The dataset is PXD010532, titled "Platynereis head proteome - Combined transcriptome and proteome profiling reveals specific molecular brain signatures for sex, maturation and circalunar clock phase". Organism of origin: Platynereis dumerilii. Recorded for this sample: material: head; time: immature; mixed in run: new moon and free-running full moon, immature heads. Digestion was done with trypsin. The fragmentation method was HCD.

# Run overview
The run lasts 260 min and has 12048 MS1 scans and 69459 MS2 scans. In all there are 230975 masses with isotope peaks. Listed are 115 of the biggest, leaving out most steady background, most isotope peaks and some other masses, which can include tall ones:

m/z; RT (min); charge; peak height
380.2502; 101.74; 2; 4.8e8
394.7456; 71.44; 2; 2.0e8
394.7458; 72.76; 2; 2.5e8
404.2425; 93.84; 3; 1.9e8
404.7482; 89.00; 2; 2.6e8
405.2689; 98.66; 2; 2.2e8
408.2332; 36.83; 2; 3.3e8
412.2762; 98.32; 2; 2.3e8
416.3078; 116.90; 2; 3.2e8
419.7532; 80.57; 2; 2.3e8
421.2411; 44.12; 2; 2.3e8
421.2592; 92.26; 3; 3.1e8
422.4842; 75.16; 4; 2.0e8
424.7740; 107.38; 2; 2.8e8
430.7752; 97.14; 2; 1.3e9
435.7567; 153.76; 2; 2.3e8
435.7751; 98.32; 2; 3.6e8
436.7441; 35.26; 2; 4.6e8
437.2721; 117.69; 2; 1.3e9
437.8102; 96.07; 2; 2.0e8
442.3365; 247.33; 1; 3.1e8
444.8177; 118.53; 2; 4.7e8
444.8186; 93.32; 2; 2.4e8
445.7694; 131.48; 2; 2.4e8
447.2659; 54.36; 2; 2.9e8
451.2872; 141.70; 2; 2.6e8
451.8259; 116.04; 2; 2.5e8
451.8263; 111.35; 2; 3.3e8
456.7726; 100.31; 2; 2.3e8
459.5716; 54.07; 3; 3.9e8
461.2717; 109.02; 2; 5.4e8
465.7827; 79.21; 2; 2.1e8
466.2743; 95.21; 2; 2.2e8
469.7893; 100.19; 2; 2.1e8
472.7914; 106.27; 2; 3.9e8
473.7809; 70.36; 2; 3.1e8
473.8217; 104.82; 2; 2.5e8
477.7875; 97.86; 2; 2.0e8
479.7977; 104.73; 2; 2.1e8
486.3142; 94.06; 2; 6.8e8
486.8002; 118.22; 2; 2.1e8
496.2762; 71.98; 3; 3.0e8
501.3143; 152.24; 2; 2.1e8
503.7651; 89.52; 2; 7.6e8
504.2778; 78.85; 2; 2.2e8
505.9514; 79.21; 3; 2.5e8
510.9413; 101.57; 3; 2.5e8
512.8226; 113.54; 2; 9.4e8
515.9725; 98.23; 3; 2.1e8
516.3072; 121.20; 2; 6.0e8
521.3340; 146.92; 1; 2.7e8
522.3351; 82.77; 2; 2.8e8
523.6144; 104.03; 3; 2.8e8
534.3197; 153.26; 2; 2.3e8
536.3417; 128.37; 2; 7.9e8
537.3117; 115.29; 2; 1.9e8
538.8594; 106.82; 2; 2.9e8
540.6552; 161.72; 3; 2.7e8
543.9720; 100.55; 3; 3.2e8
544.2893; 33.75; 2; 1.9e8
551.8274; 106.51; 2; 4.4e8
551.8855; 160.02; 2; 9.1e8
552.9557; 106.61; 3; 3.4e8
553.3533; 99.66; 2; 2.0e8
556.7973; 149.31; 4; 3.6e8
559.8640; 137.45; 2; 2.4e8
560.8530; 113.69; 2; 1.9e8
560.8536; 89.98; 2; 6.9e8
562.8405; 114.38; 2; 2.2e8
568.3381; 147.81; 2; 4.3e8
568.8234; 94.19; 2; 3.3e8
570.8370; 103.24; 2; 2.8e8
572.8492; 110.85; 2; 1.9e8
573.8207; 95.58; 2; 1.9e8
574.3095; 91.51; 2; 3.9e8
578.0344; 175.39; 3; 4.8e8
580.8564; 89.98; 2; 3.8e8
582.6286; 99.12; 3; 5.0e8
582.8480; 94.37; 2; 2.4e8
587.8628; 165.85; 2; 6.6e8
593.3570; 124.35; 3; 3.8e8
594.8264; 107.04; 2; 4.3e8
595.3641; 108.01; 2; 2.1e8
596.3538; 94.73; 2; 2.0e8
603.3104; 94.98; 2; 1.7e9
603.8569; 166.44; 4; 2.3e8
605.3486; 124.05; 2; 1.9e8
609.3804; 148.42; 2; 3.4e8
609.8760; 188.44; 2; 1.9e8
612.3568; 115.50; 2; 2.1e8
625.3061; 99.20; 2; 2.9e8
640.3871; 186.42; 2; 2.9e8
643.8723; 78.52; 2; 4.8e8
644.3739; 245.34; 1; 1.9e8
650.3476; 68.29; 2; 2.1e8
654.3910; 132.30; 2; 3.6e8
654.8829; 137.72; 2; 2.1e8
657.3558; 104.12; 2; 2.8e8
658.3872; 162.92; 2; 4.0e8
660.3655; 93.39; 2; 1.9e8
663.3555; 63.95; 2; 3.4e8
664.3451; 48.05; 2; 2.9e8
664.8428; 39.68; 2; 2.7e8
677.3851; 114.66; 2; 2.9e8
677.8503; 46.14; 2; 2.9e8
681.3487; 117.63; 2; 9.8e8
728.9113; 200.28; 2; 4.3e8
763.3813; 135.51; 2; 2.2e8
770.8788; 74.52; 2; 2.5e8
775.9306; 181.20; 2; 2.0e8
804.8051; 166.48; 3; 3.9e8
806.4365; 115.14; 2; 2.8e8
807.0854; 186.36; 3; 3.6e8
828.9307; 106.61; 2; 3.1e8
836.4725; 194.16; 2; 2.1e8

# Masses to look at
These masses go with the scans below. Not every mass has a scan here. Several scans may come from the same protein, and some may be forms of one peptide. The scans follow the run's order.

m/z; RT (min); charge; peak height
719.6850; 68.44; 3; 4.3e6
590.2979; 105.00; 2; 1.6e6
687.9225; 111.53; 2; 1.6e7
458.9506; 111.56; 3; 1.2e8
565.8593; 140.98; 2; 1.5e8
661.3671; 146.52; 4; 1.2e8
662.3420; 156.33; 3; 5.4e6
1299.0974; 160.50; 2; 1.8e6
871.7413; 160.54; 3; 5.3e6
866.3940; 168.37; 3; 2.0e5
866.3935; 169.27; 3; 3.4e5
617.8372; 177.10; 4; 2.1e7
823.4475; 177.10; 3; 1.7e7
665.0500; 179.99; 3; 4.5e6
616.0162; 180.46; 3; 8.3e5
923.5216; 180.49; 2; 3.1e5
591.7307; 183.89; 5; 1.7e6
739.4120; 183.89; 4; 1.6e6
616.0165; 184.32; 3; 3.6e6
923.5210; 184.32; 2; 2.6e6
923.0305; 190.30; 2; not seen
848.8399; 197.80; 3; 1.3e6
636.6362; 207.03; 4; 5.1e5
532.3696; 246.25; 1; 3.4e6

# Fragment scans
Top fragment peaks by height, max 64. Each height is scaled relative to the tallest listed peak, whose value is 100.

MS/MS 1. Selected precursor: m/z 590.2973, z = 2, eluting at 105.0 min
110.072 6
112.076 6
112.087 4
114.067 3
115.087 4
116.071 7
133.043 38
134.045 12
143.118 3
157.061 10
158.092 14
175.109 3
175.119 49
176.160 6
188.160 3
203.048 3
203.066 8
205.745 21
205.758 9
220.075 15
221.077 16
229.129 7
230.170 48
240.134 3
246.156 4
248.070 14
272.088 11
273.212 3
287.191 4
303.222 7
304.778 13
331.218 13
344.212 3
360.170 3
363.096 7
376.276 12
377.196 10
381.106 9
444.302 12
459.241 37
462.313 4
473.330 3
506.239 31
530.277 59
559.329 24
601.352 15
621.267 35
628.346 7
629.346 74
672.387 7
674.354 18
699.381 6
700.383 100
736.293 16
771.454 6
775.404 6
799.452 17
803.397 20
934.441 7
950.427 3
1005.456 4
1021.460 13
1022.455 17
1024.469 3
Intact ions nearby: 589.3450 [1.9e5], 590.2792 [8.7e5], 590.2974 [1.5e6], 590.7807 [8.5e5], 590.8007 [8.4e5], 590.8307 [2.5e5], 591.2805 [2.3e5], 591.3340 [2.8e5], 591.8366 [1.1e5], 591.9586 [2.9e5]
Fragment matches: {"175.119": "y_1", "230.170": "intact tag", "621.267": "y_5", "506.239": "y_4", "559.329": "b_3", "803.397": "b_5", "674.354": "b_4", "736.293": "y_6", "158.092": "y_1-NH3", "331.218": "b_1", "444.302": "b_2", "377.196": "y_3", "303.222": "a_1", "229.129": "y_2-NH3", "934.441": "b_6", "775.404": "a_5", "112.087": "immonium R-NH3", "246.156": "y_2", "360.170": "y_3-NH3"}
Candidates:
1. (tmt)-TLN(deam)DEMAR - 99%

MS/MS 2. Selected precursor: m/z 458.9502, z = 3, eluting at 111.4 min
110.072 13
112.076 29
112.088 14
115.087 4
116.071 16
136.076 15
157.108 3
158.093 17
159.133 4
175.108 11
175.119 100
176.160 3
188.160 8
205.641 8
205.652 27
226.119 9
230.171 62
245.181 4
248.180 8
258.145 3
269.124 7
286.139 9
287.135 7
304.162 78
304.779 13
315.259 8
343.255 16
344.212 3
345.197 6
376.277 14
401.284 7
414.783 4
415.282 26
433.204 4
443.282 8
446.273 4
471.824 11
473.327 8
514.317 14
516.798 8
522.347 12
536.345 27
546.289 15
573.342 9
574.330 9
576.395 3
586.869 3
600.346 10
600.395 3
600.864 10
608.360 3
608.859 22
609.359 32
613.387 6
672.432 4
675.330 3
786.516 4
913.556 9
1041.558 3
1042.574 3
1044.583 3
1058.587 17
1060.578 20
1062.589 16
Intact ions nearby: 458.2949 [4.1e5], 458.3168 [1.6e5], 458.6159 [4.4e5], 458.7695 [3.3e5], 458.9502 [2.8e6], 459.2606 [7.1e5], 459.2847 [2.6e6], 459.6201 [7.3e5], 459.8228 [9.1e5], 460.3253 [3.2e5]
Fragment matches: {"175.119": "y_1", "304.162": "y_2", "230.171": "intact tag", "536.345": "b_5++", "415.282": "b_3++", "158.093": "y_1-NH3", "343.255": "b_1", "546.289": "y_4", "112.088": "immonium R-NH3", "471.824": "b_4++", "600.864": "b_6++", "516.798": "y_6++", "315.259": "a_1", "287.135": "y_2-NH3", "433.204": "y_3", "675.330": "y_5", "157.108": "y_1-H2O", "600.395": "K(tmt)EL internal"}
Candidates:
1. (tmt)-LK(tmt)ELEER - 99%

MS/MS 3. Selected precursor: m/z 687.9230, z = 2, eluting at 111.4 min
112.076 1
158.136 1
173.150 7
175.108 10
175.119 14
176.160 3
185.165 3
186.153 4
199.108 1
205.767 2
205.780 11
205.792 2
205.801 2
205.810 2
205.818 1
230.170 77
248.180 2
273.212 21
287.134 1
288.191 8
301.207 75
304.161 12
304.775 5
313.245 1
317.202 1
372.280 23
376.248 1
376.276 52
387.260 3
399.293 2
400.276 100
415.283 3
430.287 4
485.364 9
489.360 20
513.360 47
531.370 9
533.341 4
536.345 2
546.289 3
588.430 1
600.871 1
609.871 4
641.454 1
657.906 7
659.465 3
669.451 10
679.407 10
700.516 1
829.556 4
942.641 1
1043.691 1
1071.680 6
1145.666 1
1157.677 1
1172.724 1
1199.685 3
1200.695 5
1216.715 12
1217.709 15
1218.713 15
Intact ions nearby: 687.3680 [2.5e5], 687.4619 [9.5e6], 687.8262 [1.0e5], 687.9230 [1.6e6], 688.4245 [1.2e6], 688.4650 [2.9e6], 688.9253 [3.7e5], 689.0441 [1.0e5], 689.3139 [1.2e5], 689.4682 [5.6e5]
Same neutral mass as scan 2, at another charge and at about the same time. Shared peaks include that scan's b_5++, b_6++, y_1, y_2 and y_4.
Fragment matches: {"230.170": "intact tag", "175.119": "y_1", "304.161": "y_2", "679.407": "parent-NH3++", "1071.680": "b_5", "829.556": "b_3", "546.289": "y_4", "536.345": "b_5++", "1043.691": "a_5", "942.641": "b_4", "700.516": "b_2", "600.871": "b_6++", "287.134": "y_2-NH3"}
Candidates:
1. (tmt)-LK(tmt)ELEER - 90%

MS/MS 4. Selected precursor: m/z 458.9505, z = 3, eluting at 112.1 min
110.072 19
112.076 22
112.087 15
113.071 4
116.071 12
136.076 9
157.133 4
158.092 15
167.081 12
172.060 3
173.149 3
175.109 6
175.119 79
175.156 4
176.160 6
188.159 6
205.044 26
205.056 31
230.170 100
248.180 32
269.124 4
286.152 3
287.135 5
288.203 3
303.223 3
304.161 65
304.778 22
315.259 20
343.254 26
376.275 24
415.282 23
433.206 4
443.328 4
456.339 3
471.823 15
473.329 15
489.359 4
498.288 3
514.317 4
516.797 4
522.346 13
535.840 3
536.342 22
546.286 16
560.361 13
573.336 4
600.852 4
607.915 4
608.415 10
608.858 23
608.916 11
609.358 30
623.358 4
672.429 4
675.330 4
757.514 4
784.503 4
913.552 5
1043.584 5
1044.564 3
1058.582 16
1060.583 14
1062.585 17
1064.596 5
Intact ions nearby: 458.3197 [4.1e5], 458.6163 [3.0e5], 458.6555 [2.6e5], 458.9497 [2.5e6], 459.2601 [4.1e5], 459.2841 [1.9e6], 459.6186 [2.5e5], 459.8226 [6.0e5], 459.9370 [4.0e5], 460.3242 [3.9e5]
The same precursor as scan 2. The peaks in common include scan 2's b_4++, b_5++, y_1, y_2, y_3, y_4, y_5 and y_6++.
Fragment matches: {"230.170": "intact tag", "175.119": "y_1", "304.161": "y_2", "343.254": "b_1", "415.282": "b_3++", "536.342": "b_5++", "315.259": "a_1", "546.286": "y_4", "158.092": "y_1-NH3", "112.087": "immonium R-NH3", "471.823": "b_4++", "287.135": "y_2-NH3", "675.330": "y_5", "433.206": "y_3", "516.797": "y_6++", "286.152": "y_2-H2O"}
Candidates:
1. (tmt)-LK(tmt)ELEER - 99%

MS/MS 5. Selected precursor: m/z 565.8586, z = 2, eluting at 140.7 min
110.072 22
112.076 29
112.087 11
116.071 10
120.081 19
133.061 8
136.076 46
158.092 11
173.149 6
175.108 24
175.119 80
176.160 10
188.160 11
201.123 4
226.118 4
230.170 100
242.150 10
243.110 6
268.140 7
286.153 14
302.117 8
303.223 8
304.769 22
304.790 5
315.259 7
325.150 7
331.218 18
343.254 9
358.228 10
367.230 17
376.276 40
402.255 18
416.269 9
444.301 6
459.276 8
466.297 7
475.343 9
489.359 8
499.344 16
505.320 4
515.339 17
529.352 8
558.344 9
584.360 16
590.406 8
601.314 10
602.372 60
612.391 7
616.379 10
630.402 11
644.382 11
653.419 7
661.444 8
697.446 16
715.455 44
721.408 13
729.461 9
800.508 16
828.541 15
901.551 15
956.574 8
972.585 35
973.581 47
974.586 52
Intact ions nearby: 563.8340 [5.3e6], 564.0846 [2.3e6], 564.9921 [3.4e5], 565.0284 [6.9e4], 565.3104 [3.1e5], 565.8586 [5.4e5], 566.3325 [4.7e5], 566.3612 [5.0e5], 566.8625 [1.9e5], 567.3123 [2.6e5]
Fragment matches: {"230.170": "intact tag", "175.119": "y_1", "602.372": "b_4", "715.455": "b_5", "331.218": "b_1", "402.255": "b_2", "515.339": "b_3", "800.508": "y_7", "697.446": "b_5-H2O", "584.360": "b_4-H2O", "828.541": "b_6", "286.153": "y_2-NH3", "112.087": "immonium R-NH3", "158.092": "y_1-NH3", "616.379": "y_5", "729.461": "y_6", "303.223": "a_1", "529.352": "y_4"}
Candidates:
1. (tmt)-TALSIIQR - 99%

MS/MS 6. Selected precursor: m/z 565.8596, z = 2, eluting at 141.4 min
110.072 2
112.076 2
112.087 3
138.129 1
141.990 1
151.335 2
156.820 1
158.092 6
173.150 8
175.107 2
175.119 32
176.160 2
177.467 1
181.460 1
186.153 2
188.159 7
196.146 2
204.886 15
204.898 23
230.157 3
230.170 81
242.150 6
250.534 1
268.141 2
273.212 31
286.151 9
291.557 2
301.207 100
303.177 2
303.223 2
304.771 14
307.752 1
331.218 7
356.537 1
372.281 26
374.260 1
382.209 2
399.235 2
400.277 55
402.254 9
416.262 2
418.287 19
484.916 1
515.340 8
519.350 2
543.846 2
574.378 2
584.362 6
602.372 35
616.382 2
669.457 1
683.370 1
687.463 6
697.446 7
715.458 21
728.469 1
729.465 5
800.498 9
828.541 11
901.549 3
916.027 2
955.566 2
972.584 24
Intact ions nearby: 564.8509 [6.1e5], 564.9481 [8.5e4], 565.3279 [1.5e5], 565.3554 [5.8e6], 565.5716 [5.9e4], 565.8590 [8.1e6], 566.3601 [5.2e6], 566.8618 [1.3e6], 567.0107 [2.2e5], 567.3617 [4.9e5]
The same precursor as scan 5. Shared peaks include that scan's b_3, b_4, b_5, b_6, y_1, y_5, y_6 and y_7.
Fragment matches: {"230.170": "intact tag", "602.372": "b_4", "175.119": "y_1", "715.458": "b_5", "828.541": "b_6", "800.498": "y_7", "402.254": "b_2", "286.151": "y_2-NH3", "515.340": "b_3", "697.446": "b_5-H2O", "331.218": "b_1", "158.092": "y_1-NH3", "584.362": "b_4-H2O", "687.463": "a_5", "729.465": "y_6", "112.087": "immonium R-NH3", "416.262": "y_3", "303.223": "a_1", "574.378": "a_4", "616.382": "y_5", "399.235": "y_3-NH3", "303.177": "y_2", "374.260": "a_2"}
Candidates:
1. (tmt)-TALSIIQR - 99%

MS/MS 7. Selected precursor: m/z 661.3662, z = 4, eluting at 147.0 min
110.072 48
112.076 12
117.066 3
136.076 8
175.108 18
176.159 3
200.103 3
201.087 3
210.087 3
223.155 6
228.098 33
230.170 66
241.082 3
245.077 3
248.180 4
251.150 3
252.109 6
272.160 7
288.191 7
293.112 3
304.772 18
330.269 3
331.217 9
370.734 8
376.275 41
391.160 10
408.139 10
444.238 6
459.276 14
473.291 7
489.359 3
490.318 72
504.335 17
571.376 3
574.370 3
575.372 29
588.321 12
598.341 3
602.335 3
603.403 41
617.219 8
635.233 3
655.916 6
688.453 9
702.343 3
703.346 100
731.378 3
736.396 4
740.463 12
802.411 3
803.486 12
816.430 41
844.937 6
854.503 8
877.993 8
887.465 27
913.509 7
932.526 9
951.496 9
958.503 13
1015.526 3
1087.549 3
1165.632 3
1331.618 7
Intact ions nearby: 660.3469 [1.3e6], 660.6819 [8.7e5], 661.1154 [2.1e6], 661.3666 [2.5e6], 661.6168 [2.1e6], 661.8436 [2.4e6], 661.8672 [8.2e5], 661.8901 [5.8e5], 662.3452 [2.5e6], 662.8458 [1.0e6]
Fragment matches: {"703.346": "b_4", "490.318": "y_2", "230.170": "intact tag", "110.072": "immonium H", "603.403": "y_3", "816.430": "b_5", "376.275": "y_1", "887.465": "b_6", "459.276": "b_2", "958.503": "b_7", "740.463": "y_4", "588.321": "b_3", "951.496": "b_13++", "331.217": "b_1", "854.503": "y_5", "877.993": "y_11++", "370.734": "y_4++", "913.509": "y_12++", "473.291": "y_2-NH3", "1331.618": "b_10", "844.937": "b_11++", "252.109": "NH internal", "655.916": "y_7++", "223.155": "HL-CO internal", "731.378": "EEDK(tmt) internal", "571.376": "K(tmt)VN internal", "1087.549": "b_8", "201.087": "AE internal", "245.077": "ED internal", "251.150": "HL internal", "602.335": "EDK(tmt) internal"}
Candidates:
1. (tmt)-TQEDLAAEEDK(tmt)VNHLNK(tmt) via the M+1 peak - 99%

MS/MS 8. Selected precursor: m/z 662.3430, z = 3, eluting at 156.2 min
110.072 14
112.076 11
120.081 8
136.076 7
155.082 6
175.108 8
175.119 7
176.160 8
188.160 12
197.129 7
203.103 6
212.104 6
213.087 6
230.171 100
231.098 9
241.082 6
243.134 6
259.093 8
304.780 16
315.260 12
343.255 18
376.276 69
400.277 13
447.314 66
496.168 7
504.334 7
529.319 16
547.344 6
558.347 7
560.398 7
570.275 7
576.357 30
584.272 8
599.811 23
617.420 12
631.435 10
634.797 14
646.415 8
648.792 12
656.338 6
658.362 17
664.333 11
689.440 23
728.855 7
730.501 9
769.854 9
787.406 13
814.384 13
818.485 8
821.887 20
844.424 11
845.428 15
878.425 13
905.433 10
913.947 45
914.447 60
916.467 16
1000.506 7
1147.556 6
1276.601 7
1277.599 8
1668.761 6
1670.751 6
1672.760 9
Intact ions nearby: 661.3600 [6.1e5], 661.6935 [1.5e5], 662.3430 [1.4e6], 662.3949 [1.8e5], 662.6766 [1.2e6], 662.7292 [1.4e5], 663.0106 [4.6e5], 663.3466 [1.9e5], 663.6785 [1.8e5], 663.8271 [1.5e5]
Fragment matches: {"230.171": "intact tag", "376.276": "y_1", "447.314": "y_2", "576.357": "y_3", "599.811": "y_9++", "689.440": "y_4", "821.887": "y_13++", "343.255": "b_1", "658.362": "b_4", "529.319": "b_3", "787.406": "b_5", "400.277": "b_2", "315.260": "a_1", "844.424": "b_6", "664.333": "y_10++", "818.485": "y_5", "728.855": "y_11++", "558.347": "y_3-H2O", "656.338": "parent-H2O+++"}
Candidates:
1. (tmt)-LGEEEGATEELEAK(tmt) and a sodium ion in place of a proton (+21.982 Da), position not fixed by the fragments - 90%

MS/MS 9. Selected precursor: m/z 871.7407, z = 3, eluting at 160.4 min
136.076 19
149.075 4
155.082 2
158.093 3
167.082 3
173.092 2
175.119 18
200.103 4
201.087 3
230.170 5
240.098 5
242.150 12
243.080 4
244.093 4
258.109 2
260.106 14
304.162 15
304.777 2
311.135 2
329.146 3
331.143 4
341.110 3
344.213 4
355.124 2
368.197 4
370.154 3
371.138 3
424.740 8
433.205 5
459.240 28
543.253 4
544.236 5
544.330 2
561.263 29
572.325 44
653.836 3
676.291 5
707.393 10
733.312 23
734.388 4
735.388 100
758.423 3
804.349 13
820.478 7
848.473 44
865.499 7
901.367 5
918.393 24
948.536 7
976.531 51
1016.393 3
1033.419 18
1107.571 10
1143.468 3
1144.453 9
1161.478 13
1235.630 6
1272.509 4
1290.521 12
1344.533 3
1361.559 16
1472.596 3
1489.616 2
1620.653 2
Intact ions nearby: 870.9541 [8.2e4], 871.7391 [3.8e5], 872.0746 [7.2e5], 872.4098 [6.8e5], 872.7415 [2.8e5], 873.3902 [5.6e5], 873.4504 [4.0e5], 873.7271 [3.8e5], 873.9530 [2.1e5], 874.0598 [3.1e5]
Fragment matches: {"735.388": "b_4", "976.531": "b_6", "572.325": "b_3", "848.473": "b_5", "561.263": "y_4", "459.240": "b_2", "918.393": "y_8", "733.312": "y_6", "136.076": "immonium Y", "175.119": "y_1", "1033.419": "y_9", "1361.559": "y_12", "304.162": "y_2", "804.349": "y_7", "1161.478": "y_10", "1290.521": "y_11", "242.150": "LQ internal", "707.393": "a_4", "1144.453": "y_10-NH3", "948.536": "a_6", "820.478": "a_5", "433.205": "y_3", "230.170": "intact tag", "544.236": "y_4-NH3", "676.291": "y_5", "240.098": "EQ-H2O internal", "901.367": "y_8-NH3", "1272.509": "y_11-H2O", "200.103": "QA internal", "543.253": "y_4-H2O", "344.213": "b_1", "244.093": "QD internal", "1344.533": "y_12-NH3", "1472.596": "y_13-NH3", "201.087": "AE internal", "329.146": "QAE internal", "1143.468": "y_10-H2O", "158.093": "y_1-NH3", "1016.393": "y_9-NH3", "1489.616": "y_13", "544.330": "a_3", "311.135": "QAE-H2O internal", "258.109": "EQ internal", "173.092": "AE-CO internal"}
Candidates:
1. (tmt)-NDLYLQM(ox)QAEQDNAGDQEER via the M+1 peak - 90%

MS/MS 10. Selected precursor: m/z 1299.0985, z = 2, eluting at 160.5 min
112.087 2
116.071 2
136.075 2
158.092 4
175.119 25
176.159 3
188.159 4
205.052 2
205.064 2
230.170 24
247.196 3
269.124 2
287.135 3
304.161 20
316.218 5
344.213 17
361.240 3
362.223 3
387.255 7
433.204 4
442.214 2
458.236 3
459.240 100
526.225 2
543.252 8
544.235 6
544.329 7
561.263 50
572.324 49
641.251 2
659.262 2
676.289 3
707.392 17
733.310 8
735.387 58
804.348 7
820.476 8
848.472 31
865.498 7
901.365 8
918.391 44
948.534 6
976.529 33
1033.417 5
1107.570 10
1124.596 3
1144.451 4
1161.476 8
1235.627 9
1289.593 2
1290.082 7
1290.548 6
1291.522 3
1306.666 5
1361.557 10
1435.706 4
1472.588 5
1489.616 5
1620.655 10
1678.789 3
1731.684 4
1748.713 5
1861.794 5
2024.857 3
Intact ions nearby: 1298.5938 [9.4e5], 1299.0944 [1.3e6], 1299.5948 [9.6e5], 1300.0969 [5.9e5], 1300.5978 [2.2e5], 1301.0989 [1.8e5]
Fragment matches: {"459.240": "b_2", "735.387": "b_4", "561.263": "y_4", "572.324": "b_3", "918.391": "y_8", "976.529": "b_6", "848.472": "b_5", "175.119": "y_1", "230.170": "intact tag", "304.161": "y_2", "707.392": "a_4", "344.213": "b_1", "1107.570": "b_7", "1361.557": "y_12", "1620.655": "y_14", "1235.627": "b_8", "901.365": "y_8-NH3", "1161.476": "y_10", "733.310": "y_6", "820.476": "a_5", "543.252": "y_4-H2O", "544.329": "a_3", "804.348": "y_7", "1290.082": "parent-NH3++", "544.235": "y_4-NH3", "948.534": "a_6", "1489.616": "y_13", "1861.794": "y_16", "1033.417": "y_9", "316.218": "a_1", "1748.713": "y_15", "1306.666": "b_9", "1472.588": "y_13-NH3", "1435.706": "b_10", "158.092": "y_1-NH3", "433.204": "y_3", "1144.451": "y_10-NH3", "1731.684": "y_15-NH3", "676.289": "y_5", "287.135": "y_2-NH3", "1678.789": "b_12", "2024.857": "y_17", "136.075": "immonium Y", "112.087": "immonium R-NH3", "1289.593": "parent-H2O++", "659.262": "y_5-NH3", "442.214": "b_2-NH3"}
Candidates:
1. (tmt)-NDLYLQMQAEQDNAGDQEER via the M+1 peak - 99%

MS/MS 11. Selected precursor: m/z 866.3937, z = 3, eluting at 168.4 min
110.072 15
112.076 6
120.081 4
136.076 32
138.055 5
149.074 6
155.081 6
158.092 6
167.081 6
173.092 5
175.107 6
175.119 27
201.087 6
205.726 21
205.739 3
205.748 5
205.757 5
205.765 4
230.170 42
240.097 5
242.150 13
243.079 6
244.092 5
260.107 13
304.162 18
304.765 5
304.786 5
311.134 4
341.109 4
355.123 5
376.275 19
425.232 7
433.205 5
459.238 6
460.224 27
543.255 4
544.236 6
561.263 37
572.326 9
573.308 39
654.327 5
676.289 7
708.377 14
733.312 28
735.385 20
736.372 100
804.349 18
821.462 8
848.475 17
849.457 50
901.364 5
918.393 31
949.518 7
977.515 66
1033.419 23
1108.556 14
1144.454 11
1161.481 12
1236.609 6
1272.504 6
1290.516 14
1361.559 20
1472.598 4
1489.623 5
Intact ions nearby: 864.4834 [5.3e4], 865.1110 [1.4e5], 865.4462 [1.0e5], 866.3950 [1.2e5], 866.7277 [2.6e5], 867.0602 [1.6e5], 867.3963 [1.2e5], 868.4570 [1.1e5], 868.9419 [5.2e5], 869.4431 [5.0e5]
Fragment matches: {"736.372": "b_4", "977.515": "b_6", "849.457": "b_5", "230.170": "intact tag", "573.308": "b_3", "561.263": "y_4", "136.076": "immonium Y", "918.393": "y_8", "733.312": "y_6", "460.224": "b_2", "175.119": "y_1", "1033.419": "y_9", "1361.559": "y_12", "304.162": "y_2", "804.349": "y_7", "1108.556": "b_7", "1290.516": "y_11", "708.377": "a_4", "260.107": "QM internal", "242.150": "LQ internal", "1161.481": "y_10", "1144.454": "y_10-NH3", "821.462": "a_5", "949.518": "a_6", "676.289": "y_5", "544.236": "y_4-NH3", "1272.504": "y_11-H2O", "201.087": "AE internal", "158.092": "y_1-NH3", "1236.609": "b_8", "244.092": "QD internal", "901.364": "y_8-NH3", "433.205": "y_3", "173.092": "AE-CO internal", "1489.623": "y_13", "1472.598": "y_13-NH3", "543.255": "y_4-H2O"}
Candidates:
1. (tmt)-N(deam)DLYLQMQAEQDNAGDQEER - 95%

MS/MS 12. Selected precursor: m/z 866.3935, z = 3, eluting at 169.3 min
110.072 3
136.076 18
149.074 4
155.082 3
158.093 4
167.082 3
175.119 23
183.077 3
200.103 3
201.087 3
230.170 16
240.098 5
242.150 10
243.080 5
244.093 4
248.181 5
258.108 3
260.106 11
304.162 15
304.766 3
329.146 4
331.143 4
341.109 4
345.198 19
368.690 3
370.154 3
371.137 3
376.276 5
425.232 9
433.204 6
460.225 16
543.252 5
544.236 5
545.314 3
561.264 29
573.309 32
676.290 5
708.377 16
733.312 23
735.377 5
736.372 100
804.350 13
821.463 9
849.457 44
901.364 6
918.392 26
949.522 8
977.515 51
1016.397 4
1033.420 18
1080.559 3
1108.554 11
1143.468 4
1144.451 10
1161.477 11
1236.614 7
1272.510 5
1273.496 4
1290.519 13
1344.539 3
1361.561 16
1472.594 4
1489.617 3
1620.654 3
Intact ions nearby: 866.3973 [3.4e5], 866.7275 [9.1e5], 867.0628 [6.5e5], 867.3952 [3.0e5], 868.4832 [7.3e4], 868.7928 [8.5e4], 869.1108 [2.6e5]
Same precursor as scan 11. Recurring here: scan 11's y_6, y_7, y_8, y_9, y_10, y_11, y_12 and y_13.
Fragment matches: {"736.372": "b_4", "977.515": "b_6", "849.457": "b_5", "573.309": "b_3", "561.264": "y_4", "918.392": "y_8", "733.312": "y_6", "175.119": "y_1", "345.198": "b_1", "136.076": "immonium Y", "1033.420": "y_9", "708.377": "a_4", "460.225": "b_2", "1361.561": "y_12", "230.170": "intact tag", "304.162": "y_2", "804.350": "y_7", "1290.519": "y_11", "260.106": "QM internal", "1161.477": "y_10", "1108.554": "b_7", "242.150": "LQ internal", "1144.451": "y_10-NH3", "821.463": "a_5", "949.522": "a_6", "1236.614": "b_8", "433.204": "y_3", "901.364": "y_8-NH3", "676.290": "y_5", "1272.510": "y_11-H2O", "240.098": "EQ-H2O internal", "544.236": "y_4-NH3", "543.252": "y_4-H2O", "1472.594": "y_13-NH3", "331.143": "MQA internal", "244.093": "QD internal", "1273.496": "y_11-NH3", "1143.468": "y_10-H2O", "1016.397": "y_9-NH3", "329.146": "QAE internal", "158.093": "y_1-NH3", "200.103": "QA internal", "201.087": "AE internal", "1080.559": "a_7", "1489.617": "y_13", "258.108": "EQ internal", "545.314": "a_3", "1620.654": "y_14", "1344.539": "y_12-NH3", "183.077": "AE-H2O internal"}
Candidates:
1. (tmt)-N(deam)DLYLQMQAEQDNAGDQEER - 99%

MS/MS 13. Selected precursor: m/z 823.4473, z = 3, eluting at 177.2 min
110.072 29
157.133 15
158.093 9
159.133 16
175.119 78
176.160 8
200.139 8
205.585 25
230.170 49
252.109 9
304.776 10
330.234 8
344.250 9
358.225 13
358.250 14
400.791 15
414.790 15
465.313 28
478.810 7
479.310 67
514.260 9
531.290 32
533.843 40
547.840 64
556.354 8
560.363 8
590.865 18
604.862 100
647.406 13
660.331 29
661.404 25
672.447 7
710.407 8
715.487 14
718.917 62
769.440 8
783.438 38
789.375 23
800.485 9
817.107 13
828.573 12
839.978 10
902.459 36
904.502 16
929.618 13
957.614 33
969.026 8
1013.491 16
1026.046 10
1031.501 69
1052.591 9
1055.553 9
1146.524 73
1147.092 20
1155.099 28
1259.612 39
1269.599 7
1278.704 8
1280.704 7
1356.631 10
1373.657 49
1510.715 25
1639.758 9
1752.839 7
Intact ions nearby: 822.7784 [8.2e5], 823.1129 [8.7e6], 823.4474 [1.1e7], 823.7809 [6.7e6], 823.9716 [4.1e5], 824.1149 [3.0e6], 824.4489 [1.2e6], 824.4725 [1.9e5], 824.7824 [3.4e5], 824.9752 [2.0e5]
Fragment matches: {"604.862": "b_6++", "175.119": "y_1", "1146.524": "y_9", "1031.501": "y_8", "479.310": "b_4++", "547.840": "b_5++", "718.917": "b_8++", "230.170": "intact tag", "1373.657": "y_11", "1259.612": "y_10", "783.438": "b_9++", "902.459": "y_7", "957.614": "b_4", "531.290": "y_4", "110.072": "immonium H", "660.331": "y_5", "1510.715": "y_12", "661.404": "b_7++", "789.375": "y_6", "904.502": "b_11++", "1013.491": "y_8-H2O", "414.790": "b_3++", "358.250": "b_2++", "715.487": "b_2", "929.618": "a_4", "358.225": "b_1", "817.107": "parent-H2O+++", "828.573": "b_3", "839.978": "b_10++", "1356.631": "y_11-NH3", "1026.046": "b_13++", "1055.553": "y_15++", "158.093": "y_1-NH3", "252.109": "HN internal", "514.260": "y_4-NH3", "1639.758": "y_13", "969.026": "b_12++", "710.407": "b_8-NH3++", "330.234": "a_1", "1752.839": "y_14"}
Candidates:
1. (tmt)-QK(tmt)LEHNIDELEENLER via the M+1 peak - 99%

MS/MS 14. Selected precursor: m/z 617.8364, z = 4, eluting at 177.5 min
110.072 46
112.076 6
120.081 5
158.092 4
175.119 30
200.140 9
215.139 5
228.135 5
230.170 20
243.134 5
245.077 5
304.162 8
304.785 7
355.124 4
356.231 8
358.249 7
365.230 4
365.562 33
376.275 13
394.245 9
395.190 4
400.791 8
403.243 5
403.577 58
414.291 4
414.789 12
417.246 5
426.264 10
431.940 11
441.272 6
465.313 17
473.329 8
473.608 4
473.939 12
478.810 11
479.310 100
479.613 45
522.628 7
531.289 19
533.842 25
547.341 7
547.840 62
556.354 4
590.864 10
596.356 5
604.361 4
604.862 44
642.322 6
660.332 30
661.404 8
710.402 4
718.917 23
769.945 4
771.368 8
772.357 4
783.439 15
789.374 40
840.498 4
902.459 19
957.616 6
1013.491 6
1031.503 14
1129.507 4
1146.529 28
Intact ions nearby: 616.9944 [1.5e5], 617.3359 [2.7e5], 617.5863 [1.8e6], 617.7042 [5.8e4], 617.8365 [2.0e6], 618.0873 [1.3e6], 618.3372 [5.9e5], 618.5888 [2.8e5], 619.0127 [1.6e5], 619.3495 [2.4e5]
Fragment matches: {"479.310": "b_4++", "547.840": "b_5++", "403.577": "b_6+++", "110.072": "immonium H", "479.613": "b_8+++", "604.862": "b_6++", "789.374": "y_6", "365.562": "b_5+++", "175.119": "y_1", "660.332": "y_5", "1146.529": "y_9", "718.917": "b_8++", "230.170": "intact tag", "902.459": "y_7", "531.289": "y_4", "783.439": "b_9++", "1031.503": "y_8", "414.789": "b_3++", "200.140": "NI-CO internal", "661.404": "b_7++", "304.162": "y_2", "771.368": "y_6-H2O", "522.628": "b_9+++", "358.249": "b_2++", "1013.491": "y_8-H2O", "642.322": "y_5-H2O", "957.616": "b_4", "441.272": "b_7+++", "243.134": "LE internal", "228.135": "NI internal", "417.246": "y_3", "215.139": "LE-CO internal", "245.077": "DE internal", "1129.507": "y_9-NH3", "710.402": "b_8-NH3++", "395.190": "y_6++", "158.092": "y_1-NH3"}
Candidates:
1. (tmt)-QK(tmt)LEHNIDELEENLER via the M+1 peak - 99%

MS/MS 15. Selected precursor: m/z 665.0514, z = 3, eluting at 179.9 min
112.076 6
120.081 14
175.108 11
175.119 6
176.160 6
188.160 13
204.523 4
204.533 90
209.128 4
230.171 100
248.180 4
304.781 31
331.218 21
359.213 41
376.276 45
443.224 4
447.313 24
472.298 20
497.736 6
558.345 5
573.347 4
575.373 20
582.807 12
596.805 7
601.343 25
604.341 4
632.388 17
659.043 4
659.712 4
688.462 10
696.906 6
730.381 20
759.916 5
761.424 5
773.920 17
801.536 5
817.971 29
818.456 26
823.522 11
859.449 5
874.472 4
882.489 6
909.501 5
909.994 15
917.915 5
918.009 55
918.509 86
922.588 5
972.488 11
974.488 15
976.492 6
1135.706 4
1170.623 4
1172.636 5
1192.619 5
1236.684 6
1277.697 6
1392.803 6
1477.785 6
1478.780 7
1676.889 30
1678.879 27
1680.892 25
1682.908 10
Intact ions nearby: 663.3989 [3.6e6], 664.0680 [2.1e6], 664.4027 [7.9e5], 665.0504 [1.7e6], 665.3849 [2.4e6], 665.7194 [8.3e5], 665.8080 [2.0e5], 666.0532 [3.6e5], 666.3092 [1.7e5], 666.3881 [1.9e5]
Fragment matches: no ion series assigned
Candidates: unidentified

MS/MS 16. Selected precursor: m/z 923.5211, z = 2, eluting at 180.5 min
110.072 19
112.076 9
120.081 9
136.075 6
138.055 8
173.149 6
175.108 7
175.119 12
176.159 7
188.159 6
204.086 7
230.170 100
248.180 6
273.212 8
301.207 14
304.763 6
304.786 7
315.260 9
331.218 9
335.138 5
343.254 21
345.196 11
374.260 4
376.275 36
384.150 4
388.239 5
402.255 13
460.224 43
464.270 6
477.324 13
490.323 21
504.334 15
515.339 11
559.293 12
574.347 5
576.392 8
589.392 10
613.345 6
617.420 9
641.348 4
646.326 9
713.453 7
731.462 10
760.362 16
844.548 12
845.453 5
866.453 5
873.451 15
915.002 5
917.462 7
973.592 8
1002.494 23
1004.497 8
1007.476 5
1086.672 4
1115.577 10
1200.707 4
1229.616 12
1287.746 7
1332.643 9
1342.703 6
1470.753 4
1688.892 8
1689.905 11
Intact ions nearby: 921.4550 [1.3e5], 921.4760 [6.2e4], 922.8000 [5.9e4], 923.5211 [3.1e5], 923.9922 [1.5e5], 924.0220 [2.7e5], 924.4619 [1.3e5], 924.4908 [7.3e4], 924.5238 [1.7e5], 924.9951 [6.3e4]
Fragment matches: {"230.170": "intact tag", "460.224": "b_2", "376.275": "y_1", "1002.494": "b_7", "760.362": "b_5", "504.334": "y_2", "873.451": "b_6", "559.293": "b_3", "844.548": "y_5", "1229.616": "b_9", "345.196": "b_1", "731.462": "y_4", "1115.577": "b_8", "646.326": "b_4", "617.420": "y_3", "973.592": "y_6", "1287.746": "y_9", "713.453": "y_4-H2O", "1342.703": "b_10", "845.453": "a_6", "915.002": "parent-NH3++", "1086.672": "y_7", "1200.707": "y_8", "1470.753": "b_11"}
Candidates:
1. (tmt)-N(deam)DVSNLELNLQK(tmt) - 99%

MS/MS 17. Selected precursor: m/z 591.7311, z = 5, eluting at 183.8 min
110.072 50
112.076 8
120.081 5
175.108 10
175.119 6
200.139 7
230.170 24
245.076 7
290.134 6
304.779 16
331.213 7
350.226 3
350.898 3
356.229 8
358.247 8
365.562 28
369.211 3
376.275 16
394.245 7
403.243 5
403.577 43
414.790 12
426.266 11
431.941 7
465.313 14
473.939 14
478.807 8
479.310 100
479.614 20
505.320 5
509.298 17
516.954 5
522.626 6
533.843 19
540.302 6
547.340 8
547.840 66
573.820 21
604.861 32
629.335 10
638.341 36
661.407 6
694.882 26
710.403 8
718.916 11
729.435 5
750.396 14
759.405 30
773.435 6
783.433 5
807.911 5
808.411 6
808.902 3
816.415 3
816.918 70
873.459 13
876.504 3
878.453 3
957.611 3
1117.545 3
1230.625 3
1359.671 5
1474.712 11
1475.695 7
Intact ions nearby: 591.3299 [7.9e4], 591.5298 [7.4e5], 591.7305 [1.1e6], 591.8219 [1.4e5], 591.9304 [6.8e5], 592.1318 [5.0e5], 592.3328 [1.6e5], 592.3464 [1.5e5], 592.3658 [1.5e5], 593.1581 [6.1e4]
Fragment matches: {"479.310": "b_4++", "816.918": "y_11++", "547.840": "b_5++", "110.072": "immonium H", "403.577": "b_6+++", "638.341": "y_8++", "604.861": "b_6++", "759.405": "y_10++", "365.562": "b_5+++", "694.882": "y_9++", "230.170": "intact tag", "573.820": "y_7++", "479.614": "b_8+++", "509.298": "y_6++", "376.275": "y_1", "750.396": "y_10-H2O++", "873.459": "y_12++", "414.790": "b_3++", "718.916": "b_8++", "629.335": "y_8-H2O++", "358.247": "b_2++", "710.403": "b_8-NH3++", "245.076": "DE internal", "331.213": "y_3++", "522.626": "b_9+++", "773.435": "y_4-NH3", "808.411": "y_11-NH3++", "783.433": "b_9++", "807.911": "y_11-H2O++", "505.320": "y_2", "957.611": "b_4"}
Candidates:
1. (tmt)-QK(tmt)LEHNIDELEENLEREK(tmt) via the M+1 peak - 99%

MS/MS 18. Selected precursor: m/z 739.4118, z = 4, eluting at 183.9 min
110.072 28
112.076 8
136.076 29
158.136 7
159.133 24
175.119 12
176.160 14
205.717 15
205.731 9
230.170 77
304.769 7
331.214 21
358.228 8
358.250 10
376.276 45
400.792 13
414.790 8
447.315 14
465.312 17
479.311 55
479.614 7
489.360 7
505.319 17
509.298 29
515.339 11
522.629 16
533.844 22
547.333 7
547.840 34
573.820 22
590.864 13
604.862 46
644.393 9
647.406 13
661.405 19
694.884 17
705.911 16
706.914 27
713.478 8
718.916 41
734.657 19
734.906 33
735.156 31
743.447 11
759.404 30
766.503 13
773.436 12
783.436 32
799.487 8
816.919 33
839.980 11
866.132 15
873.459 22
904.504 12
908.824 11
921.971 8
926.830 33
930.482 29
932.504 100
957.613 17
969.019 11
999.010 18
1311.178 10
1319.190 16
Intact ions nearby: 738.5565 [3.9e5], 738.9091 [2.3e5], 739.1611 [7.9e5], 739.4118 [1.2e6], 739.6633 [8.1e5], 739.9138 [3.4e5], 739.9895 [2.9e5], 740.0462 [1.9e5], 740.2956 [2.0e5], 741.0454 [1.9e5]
Fragment matches: {"230.170": "intact tag", "479.311": "b_4++", "604.862": "b_6++", "376.276": "y_1", "718.916": "b_8++", "547.840": "b_5++", "816.919": "y_11++", "734.906": "parent-NH3++++", "783.436": "b_9++", "735.156": "parent-NH3++++ M+1", "759.404": "y_10++", "509.298": "y_6++", "930.482": "y_13++", "110.072": "immonium H", "573.820": "y_7++", "873.459": "y_12++", "331.214": "y_3++", "734.657": "parent-H2O++++", "661.405": "b_7++", "999.010": "y_14++", "505.319": "y_2", "694.884": "y_9++", "957.613": "b_4", "522.629": "b_9+++", "866.132": "y_17+++", "773.436": "y_4-NH3", "904.504": "b_11++", "969.019": "b_12++", "839.980": "b_10++", "358.250": "b_2++", "644.393": "y_3-NH3", "358.228": "b_1", "414.790": "b_3++", "921.971": "y_13-NH3++", "479.614": "b_8+++"}
Candidates:
1. (tmt)-QK(tmt)LEHNIDELEENLEREK(tmt) via the M+1 peak - 99%

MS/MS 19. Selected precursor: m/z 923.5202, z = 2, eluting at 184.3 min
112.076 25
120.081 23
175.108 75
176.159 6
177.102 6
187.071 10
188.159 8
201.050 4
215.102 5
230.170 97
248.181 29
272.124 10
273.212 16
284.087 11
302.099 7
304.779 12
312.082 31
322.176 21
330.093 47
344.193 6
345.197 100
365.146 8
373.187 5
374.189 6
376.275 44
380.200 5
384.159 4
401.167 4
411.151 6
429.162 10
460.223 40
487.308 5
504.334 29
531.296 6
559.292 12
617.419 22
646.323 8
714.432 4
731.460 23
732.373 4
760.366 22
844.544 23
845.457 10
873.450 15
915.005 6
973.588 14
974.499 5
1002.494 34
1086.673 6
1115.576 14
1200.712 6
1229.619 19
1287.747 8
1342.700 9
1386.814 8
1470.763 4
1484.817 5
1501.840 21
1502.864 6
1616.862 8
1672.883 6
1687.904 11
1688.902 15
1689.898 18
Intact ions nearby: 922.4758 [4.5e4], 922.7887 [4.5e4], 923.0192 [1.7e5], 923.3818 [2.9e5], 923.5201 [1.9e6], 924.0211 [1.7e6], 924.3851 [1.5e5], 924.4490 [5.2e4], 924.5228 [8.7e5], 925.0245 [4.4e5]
Same precursor as scan 16, but 4 min later. The peaks in common include scan 16's y_2, y_3, y_4, y_5, y_6, y_7, y_8 and y_9.
Fragment matches: {"345.197": "b_1", "230.170": "intact tag", "376.275": "y_1", "460.223": "b_2", "1002.494": "b_7", "504.334": "y_2", "731.460": "y_4", "844.544": "y_5", "760.366": "b_5", "617.419": "y_3", "1501.840": "y_11", "1229.619": "b_9", "873.450": "b_6", "1115.576": "b_8", "973.588": "y_6", "559.292": "b_3", "845.457": "a_6", "1342.700": "b_10", "1287.747": "y_9", "1386.814": "y_10", "646.323": "b_4", "915.005": "parent-NH3++", "1200.712": "y_8", "1086.673": "y_7", "531.296": "a_3", "974.499": "a_7", "1484.817": "y_11-NH3", "215.102": "DV internal", "487.308": "y_2-NH3", "732.373": "a_5", "714.432": "y_4-NH3", "1470.763": "b_11"}
Candidates:
1. (tmt)-N(deam)DVSNLELNLQK(tmt) - 99%

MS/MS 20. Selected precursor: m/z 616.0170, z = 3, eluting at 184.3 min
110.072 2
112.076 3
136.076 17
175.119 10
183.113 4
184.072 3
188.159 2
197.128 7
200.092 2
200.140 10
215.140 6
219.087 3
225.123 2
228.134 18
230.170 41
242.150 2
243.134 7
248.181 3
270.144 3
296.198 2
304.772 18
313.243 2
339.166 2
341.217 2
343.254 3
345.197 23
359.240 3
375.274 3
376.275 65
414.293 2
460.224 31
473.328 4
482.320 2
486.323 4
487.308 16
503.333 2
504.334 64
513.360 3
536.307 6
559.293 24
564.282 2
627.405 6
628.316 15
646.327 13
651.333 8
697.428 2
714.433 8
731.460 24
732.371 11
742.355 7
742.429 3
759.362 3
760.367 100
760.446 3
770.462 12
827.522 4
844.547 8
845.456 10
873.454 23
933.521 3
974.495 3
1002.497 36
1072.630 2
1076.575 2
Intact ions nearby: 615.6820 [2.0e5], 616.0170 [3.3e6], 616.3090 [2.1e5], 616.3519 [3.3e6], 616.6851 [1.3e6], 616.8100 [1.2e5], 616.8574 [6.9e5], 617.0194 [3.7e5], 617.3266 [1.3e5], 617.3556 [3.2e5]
Same neutral mass as scan 16, at another charge, but 4 min later. Recurring here: that scan's b_4, b_5, b_6, b_7, y_1, y_2, y_4 and y_5.
Fragment matches: {"760.367": "b_5", "376.275": "y_1", "504.334": "y_2", "230.170": "intact tag", "1002.497": "b_7", "460.224": "b_2", "731.460": "y_4", "559.293": "b_3", "873.454": "b_6", "345.197": "b_1", "228.134": "NL internal", "487.308": "y_2-NH3", "628.316": "b_4-H2O", "646.327": "b_4", "732.371": "a_5", "200.140": "NL-CO internal", "845.456": "a_6", "844.547": "y_5", "714.433": "y_4-NH3", "742.355": "b_5-H2O", "243.134": "LE internal", "215.140": "LE-CO internal", "486.323": "y_2-H2O", "827.522": "y_5-NH3", "974.495": "a_7", "225.123": "LE-H2O internal", "341.217": "LNL internal", "242.150": "LQ internal"}
Candidates:
1. (tmt)-N(deam)DVSNLELNLQK(tmt) - 99%

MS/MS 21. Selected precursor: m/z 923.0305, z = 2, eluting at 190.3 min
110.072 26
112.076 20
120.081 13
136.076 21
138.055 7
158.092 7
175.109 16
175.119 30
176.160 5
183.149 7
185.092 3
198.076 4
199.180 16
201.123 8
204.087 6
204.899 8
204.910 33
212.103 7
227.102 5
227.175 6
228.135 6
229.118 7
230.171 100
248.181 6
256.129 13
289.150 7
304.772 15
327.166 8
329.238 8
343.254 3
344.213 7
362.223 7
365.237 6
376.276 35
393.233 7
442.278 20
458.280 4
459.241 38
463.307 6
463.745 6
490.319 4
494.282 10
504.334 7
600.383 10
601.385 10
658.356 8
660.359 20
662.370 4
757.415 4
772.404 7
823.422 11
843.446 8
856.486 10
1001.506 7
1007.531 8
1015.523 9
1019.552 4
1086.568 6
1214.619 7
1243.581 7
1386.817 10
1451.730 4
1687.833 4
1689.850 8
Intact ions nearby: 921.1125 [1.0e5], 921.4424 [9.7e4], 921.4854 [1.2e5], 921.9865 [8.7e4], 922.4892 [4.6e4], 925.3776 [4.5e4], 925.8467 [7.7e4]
Relative to scan 19, the neutral mass is about 0.98 Da lighter. Recurring here: that scan's y_1, y_2 and y_10. Shifted by that mass: scan 19's b_1 to 344.213, b_2 to 459.241, b_7 to 1001.506.
Fragment matches: {"230.171": "intact tag", "459.241": "b_2", "376.276": "y_1", "1386.817": "y_10", "1001.506": "b_7", "504.334": "y_2", "344.213": "b_1"}
Candidates:
1. (tmt)-NDVSNLELNLQK(tmt) - 60%

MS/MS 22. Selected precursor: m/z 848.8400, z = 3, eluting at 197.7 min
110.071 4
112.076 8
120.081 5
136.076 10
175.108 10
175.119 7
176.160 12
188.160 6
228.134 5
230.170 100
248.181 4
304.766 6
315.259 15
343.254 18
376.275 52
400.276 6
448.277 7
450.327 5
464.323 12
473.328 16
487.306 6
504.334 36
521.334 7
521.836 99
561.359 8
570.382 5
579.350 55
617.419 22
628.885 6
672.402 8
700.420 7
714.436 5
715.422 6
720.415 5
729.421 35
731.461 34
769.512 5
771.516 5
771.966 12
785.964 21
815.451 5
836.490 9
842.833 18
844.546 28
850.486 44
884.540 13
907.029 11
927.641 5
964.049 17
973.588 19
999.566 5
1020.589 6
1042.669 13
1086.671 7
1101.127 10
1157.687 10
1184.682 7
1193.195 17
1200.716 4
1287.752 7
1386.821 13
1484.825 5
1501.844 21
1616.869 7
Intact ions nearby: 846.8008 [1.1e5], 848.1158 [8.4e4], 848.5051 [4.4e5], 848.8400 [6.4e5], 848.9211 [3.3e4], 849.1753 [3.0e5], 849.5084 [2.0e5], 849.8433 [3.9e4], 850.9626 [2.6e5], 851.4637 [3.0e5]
Fragment matches: {"230.170": "intact tag", "521.836": "b_6++", "579.350": "b_7++", "376.275": "y_1", "850.486": "b_12++", "504.334": "y_2", "729.421": "b_10++", "731.461": "y_4", "844.546": "y_5", "617.419": "y_3", "785.964": "b_11++", "1501.844": "y_11", "973.588": "y_6", "842.833": "parent-NH3+++", "343.254": "b_1", "964.049": "b_14++", "315.259": "a_1", "1042.669": "b_6", "1386.821": "y_10", "464.323": "b_5++", "907.029": "b_13++", "1101.127": "y_16++", "1157.687": "b_7", "672.402": "b_9++", "1086.671": "y_7", "1287.752": "y_9", "1616.869": "y_12", "400.276": "b_2", "628.885": "b_8++", "1020.589": "b_15++", "228.134": "NL internal", "720.415": "b_10-H2O++", "927.641": "b_5", "570.382": "b_4", "1484.825": "y_11-NH3", "714.436": "y_4-NH3", "1200.716": "y_8"}
Candidates:
1. (tmt)-IGGLK(tmt)N(deam)DVSNLELNLQK(tmt) via the M+1 peak - 90%

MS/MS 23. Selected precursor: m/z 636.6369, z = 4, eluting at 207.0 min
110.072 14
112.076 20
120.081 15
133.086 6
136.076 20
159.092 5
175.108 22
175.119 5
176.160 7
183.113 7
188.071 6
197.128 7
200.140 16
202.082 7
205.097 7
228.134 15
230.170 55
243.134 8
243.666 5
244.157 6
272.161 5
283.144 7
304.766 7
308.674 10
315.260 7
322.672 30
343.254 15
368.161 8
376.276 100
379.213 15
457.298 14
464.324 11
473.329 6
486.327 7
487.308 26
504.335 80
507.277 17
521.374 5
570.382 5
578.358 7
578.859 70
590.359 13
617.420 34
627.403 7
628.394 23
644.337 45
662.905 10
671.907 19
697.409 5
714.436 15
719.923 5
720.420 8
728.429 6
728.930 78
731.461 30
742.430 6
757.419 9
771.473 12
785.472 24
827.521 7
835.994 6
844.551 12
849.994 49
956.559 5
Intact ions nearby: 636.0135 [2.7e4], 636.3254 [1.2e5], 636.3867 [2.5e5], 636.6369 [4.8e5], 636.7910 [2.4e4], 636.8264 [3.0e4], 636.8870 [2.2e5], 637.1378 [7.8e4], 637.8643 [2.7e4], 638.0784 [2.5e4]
Fragment matches: {"376.276": "y_1", "504.335": "y_2", "728.930": "b_10++", "578.859": "b_7++", "230.170": "intact tag", "849.994": "b_12++", "617.420": "y_3", "731.461": "y_4", "487.308": "y_2-NH3", "785.472": "b_11++", "628.394": "b_8++", "671.907": "b_9++", "200.140": "NL-CO internal", "228.134": "NL internal", "343.254": "b_1", "714.436": "y_4-NH3", "457.298": "b_3", "844.551": "y_5", "464.324": "b_5++", "662.905": "b_9-H2O++", "243.134": "LE internal", "720.420": "b_10-NH3++", "827.521": "y_5-NH3", "315.260": "a_1", "486.327": "y_2-H2O", "202.082": "SN internal", "244.157": "y_2-NH3++", "570.382": "b_4", "956.559": "y_6-NH3", "719.923": "b_10-H2O++"}
Candidates:
1. (tmt)-IGGLK(tmt)NDVSNLELNLQK(tmt) via the M+1 peak - 99%

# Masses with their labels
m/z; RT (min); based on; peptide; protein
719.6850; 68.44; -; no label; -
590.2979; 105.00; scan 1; (tmt)-TLN(deam)DEMAR; Myosin (A0A023PPQ5)
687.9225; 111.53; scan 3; (tmt)-LK(tmt)ELEER; Myosin (A0A023PPQ5)
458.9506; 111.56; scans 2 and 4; (tmt)-LK(tmt)ELEER; Myosin (A0A023PPQ5)
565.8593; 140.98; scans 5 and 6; (tmt)-TALSIIQR; Myosin (A0A023PPQ5)
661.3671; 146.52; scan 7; (tmt)-TQEDLAAEEDK(tmt)VNHLNK(tmt) via the M+1 peak; Myosin (A0A023PPQ5)
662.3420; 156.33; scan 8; (tmt)-LGEEEGATEELEAK(tmt) with a sodium ion in place of a proton (+21.982 Da); the site is not settled; Myosin (A0A023PPQ5)
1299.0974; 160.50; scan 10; (tmt)-NDLYLQMQAEQDNAGDQEER via the M+1 peak; Myosin (A0A023PPQ5)
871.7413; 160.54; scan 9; (tmt)-NDLYLQM(ox)QAEQDNAGDQEER via the M+1 peak; Myosin (A0A023PPQ5)
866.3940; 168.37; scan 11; (tmt)-N(deam)DLYLQMQAEQDNAGDQEER; Myosin (A0A023PPQ5)
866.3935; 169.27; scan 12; (tmt)-N(deam)DLYLQMQAEQDNAGDQEER; Myosin (A0A023PPQ5)
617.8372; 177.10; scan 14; (tmt)-QK(tmt)LEHNIDELEENLER via the M+1 peak; Myosin (A0A023PPQ5)
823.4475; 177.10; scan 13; (tmt)-QK(tmt)LEHNIDELEENLER via the M+1 peak; Myosin (A0A023PPQ5)
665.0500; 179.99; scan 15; no label; -
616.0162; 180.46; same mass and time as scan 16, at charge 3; (tmt)-N(deam)DVSNLELNLQK(tmt); Myosin (A0A023PPQ5)
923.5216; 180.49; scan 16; (tmt)-N(deam)DVSNLELNLQK(tmt); Myosin (A0A023PPQ5)
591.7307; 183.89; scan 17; (tmt)-QK(tmt)LEHNIDELEENLEREK(tmt) via the M+1 peak; Myosin (A0A023PPQ5)
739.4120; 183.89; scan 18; (tmt)-QK(tmt)LEHNIDELEENLEREK(tmt) via the M+1 peak; Myosin (A0A023PPQ5)
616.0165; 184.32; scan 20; (tmt)-N(deam)DVSNLELNLQK(tmt); Myosin (A0A023PPQ5)
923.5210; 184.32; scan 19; (tmt)-N(deam)DVSNLELNLQK(tmt); Myosin (A0A023PPQ5)
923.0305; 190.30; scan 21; (tmt)-NDVSNLELNLQK(tmt) (uncertain); Myosin (A0A023PPQ5), if the peptide is right
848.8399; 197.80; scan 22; (tmt)-IGGLK(tmt)N(deam)DVSNLELNLQK(tmt) via the M+1 peak; Myosin (A0A023PPQ5)
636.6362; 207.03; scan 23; (tmt)-IGGLK(tmt)NDVSNLELNLQK(tmt) via the M+1 peak; Myosin (A0A023PPQ5)
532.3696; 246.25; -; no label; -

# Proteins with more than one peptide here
- Scans 1, 2, 3, 4, 5, 6, 7, 8, 9, 10, 11, 12, 13, 14, 16, 17, 18, 19, 20, 22 and 23: 10 peptides of Myosin (A0A023PPQ5, Platynereis dumerilii). These scans cover residues 808-815, 884-903, 918-938, 946-962, 976-983, 1005-1021 and 1024-1041 of its 1952 residues. Scan 21 may belong here too.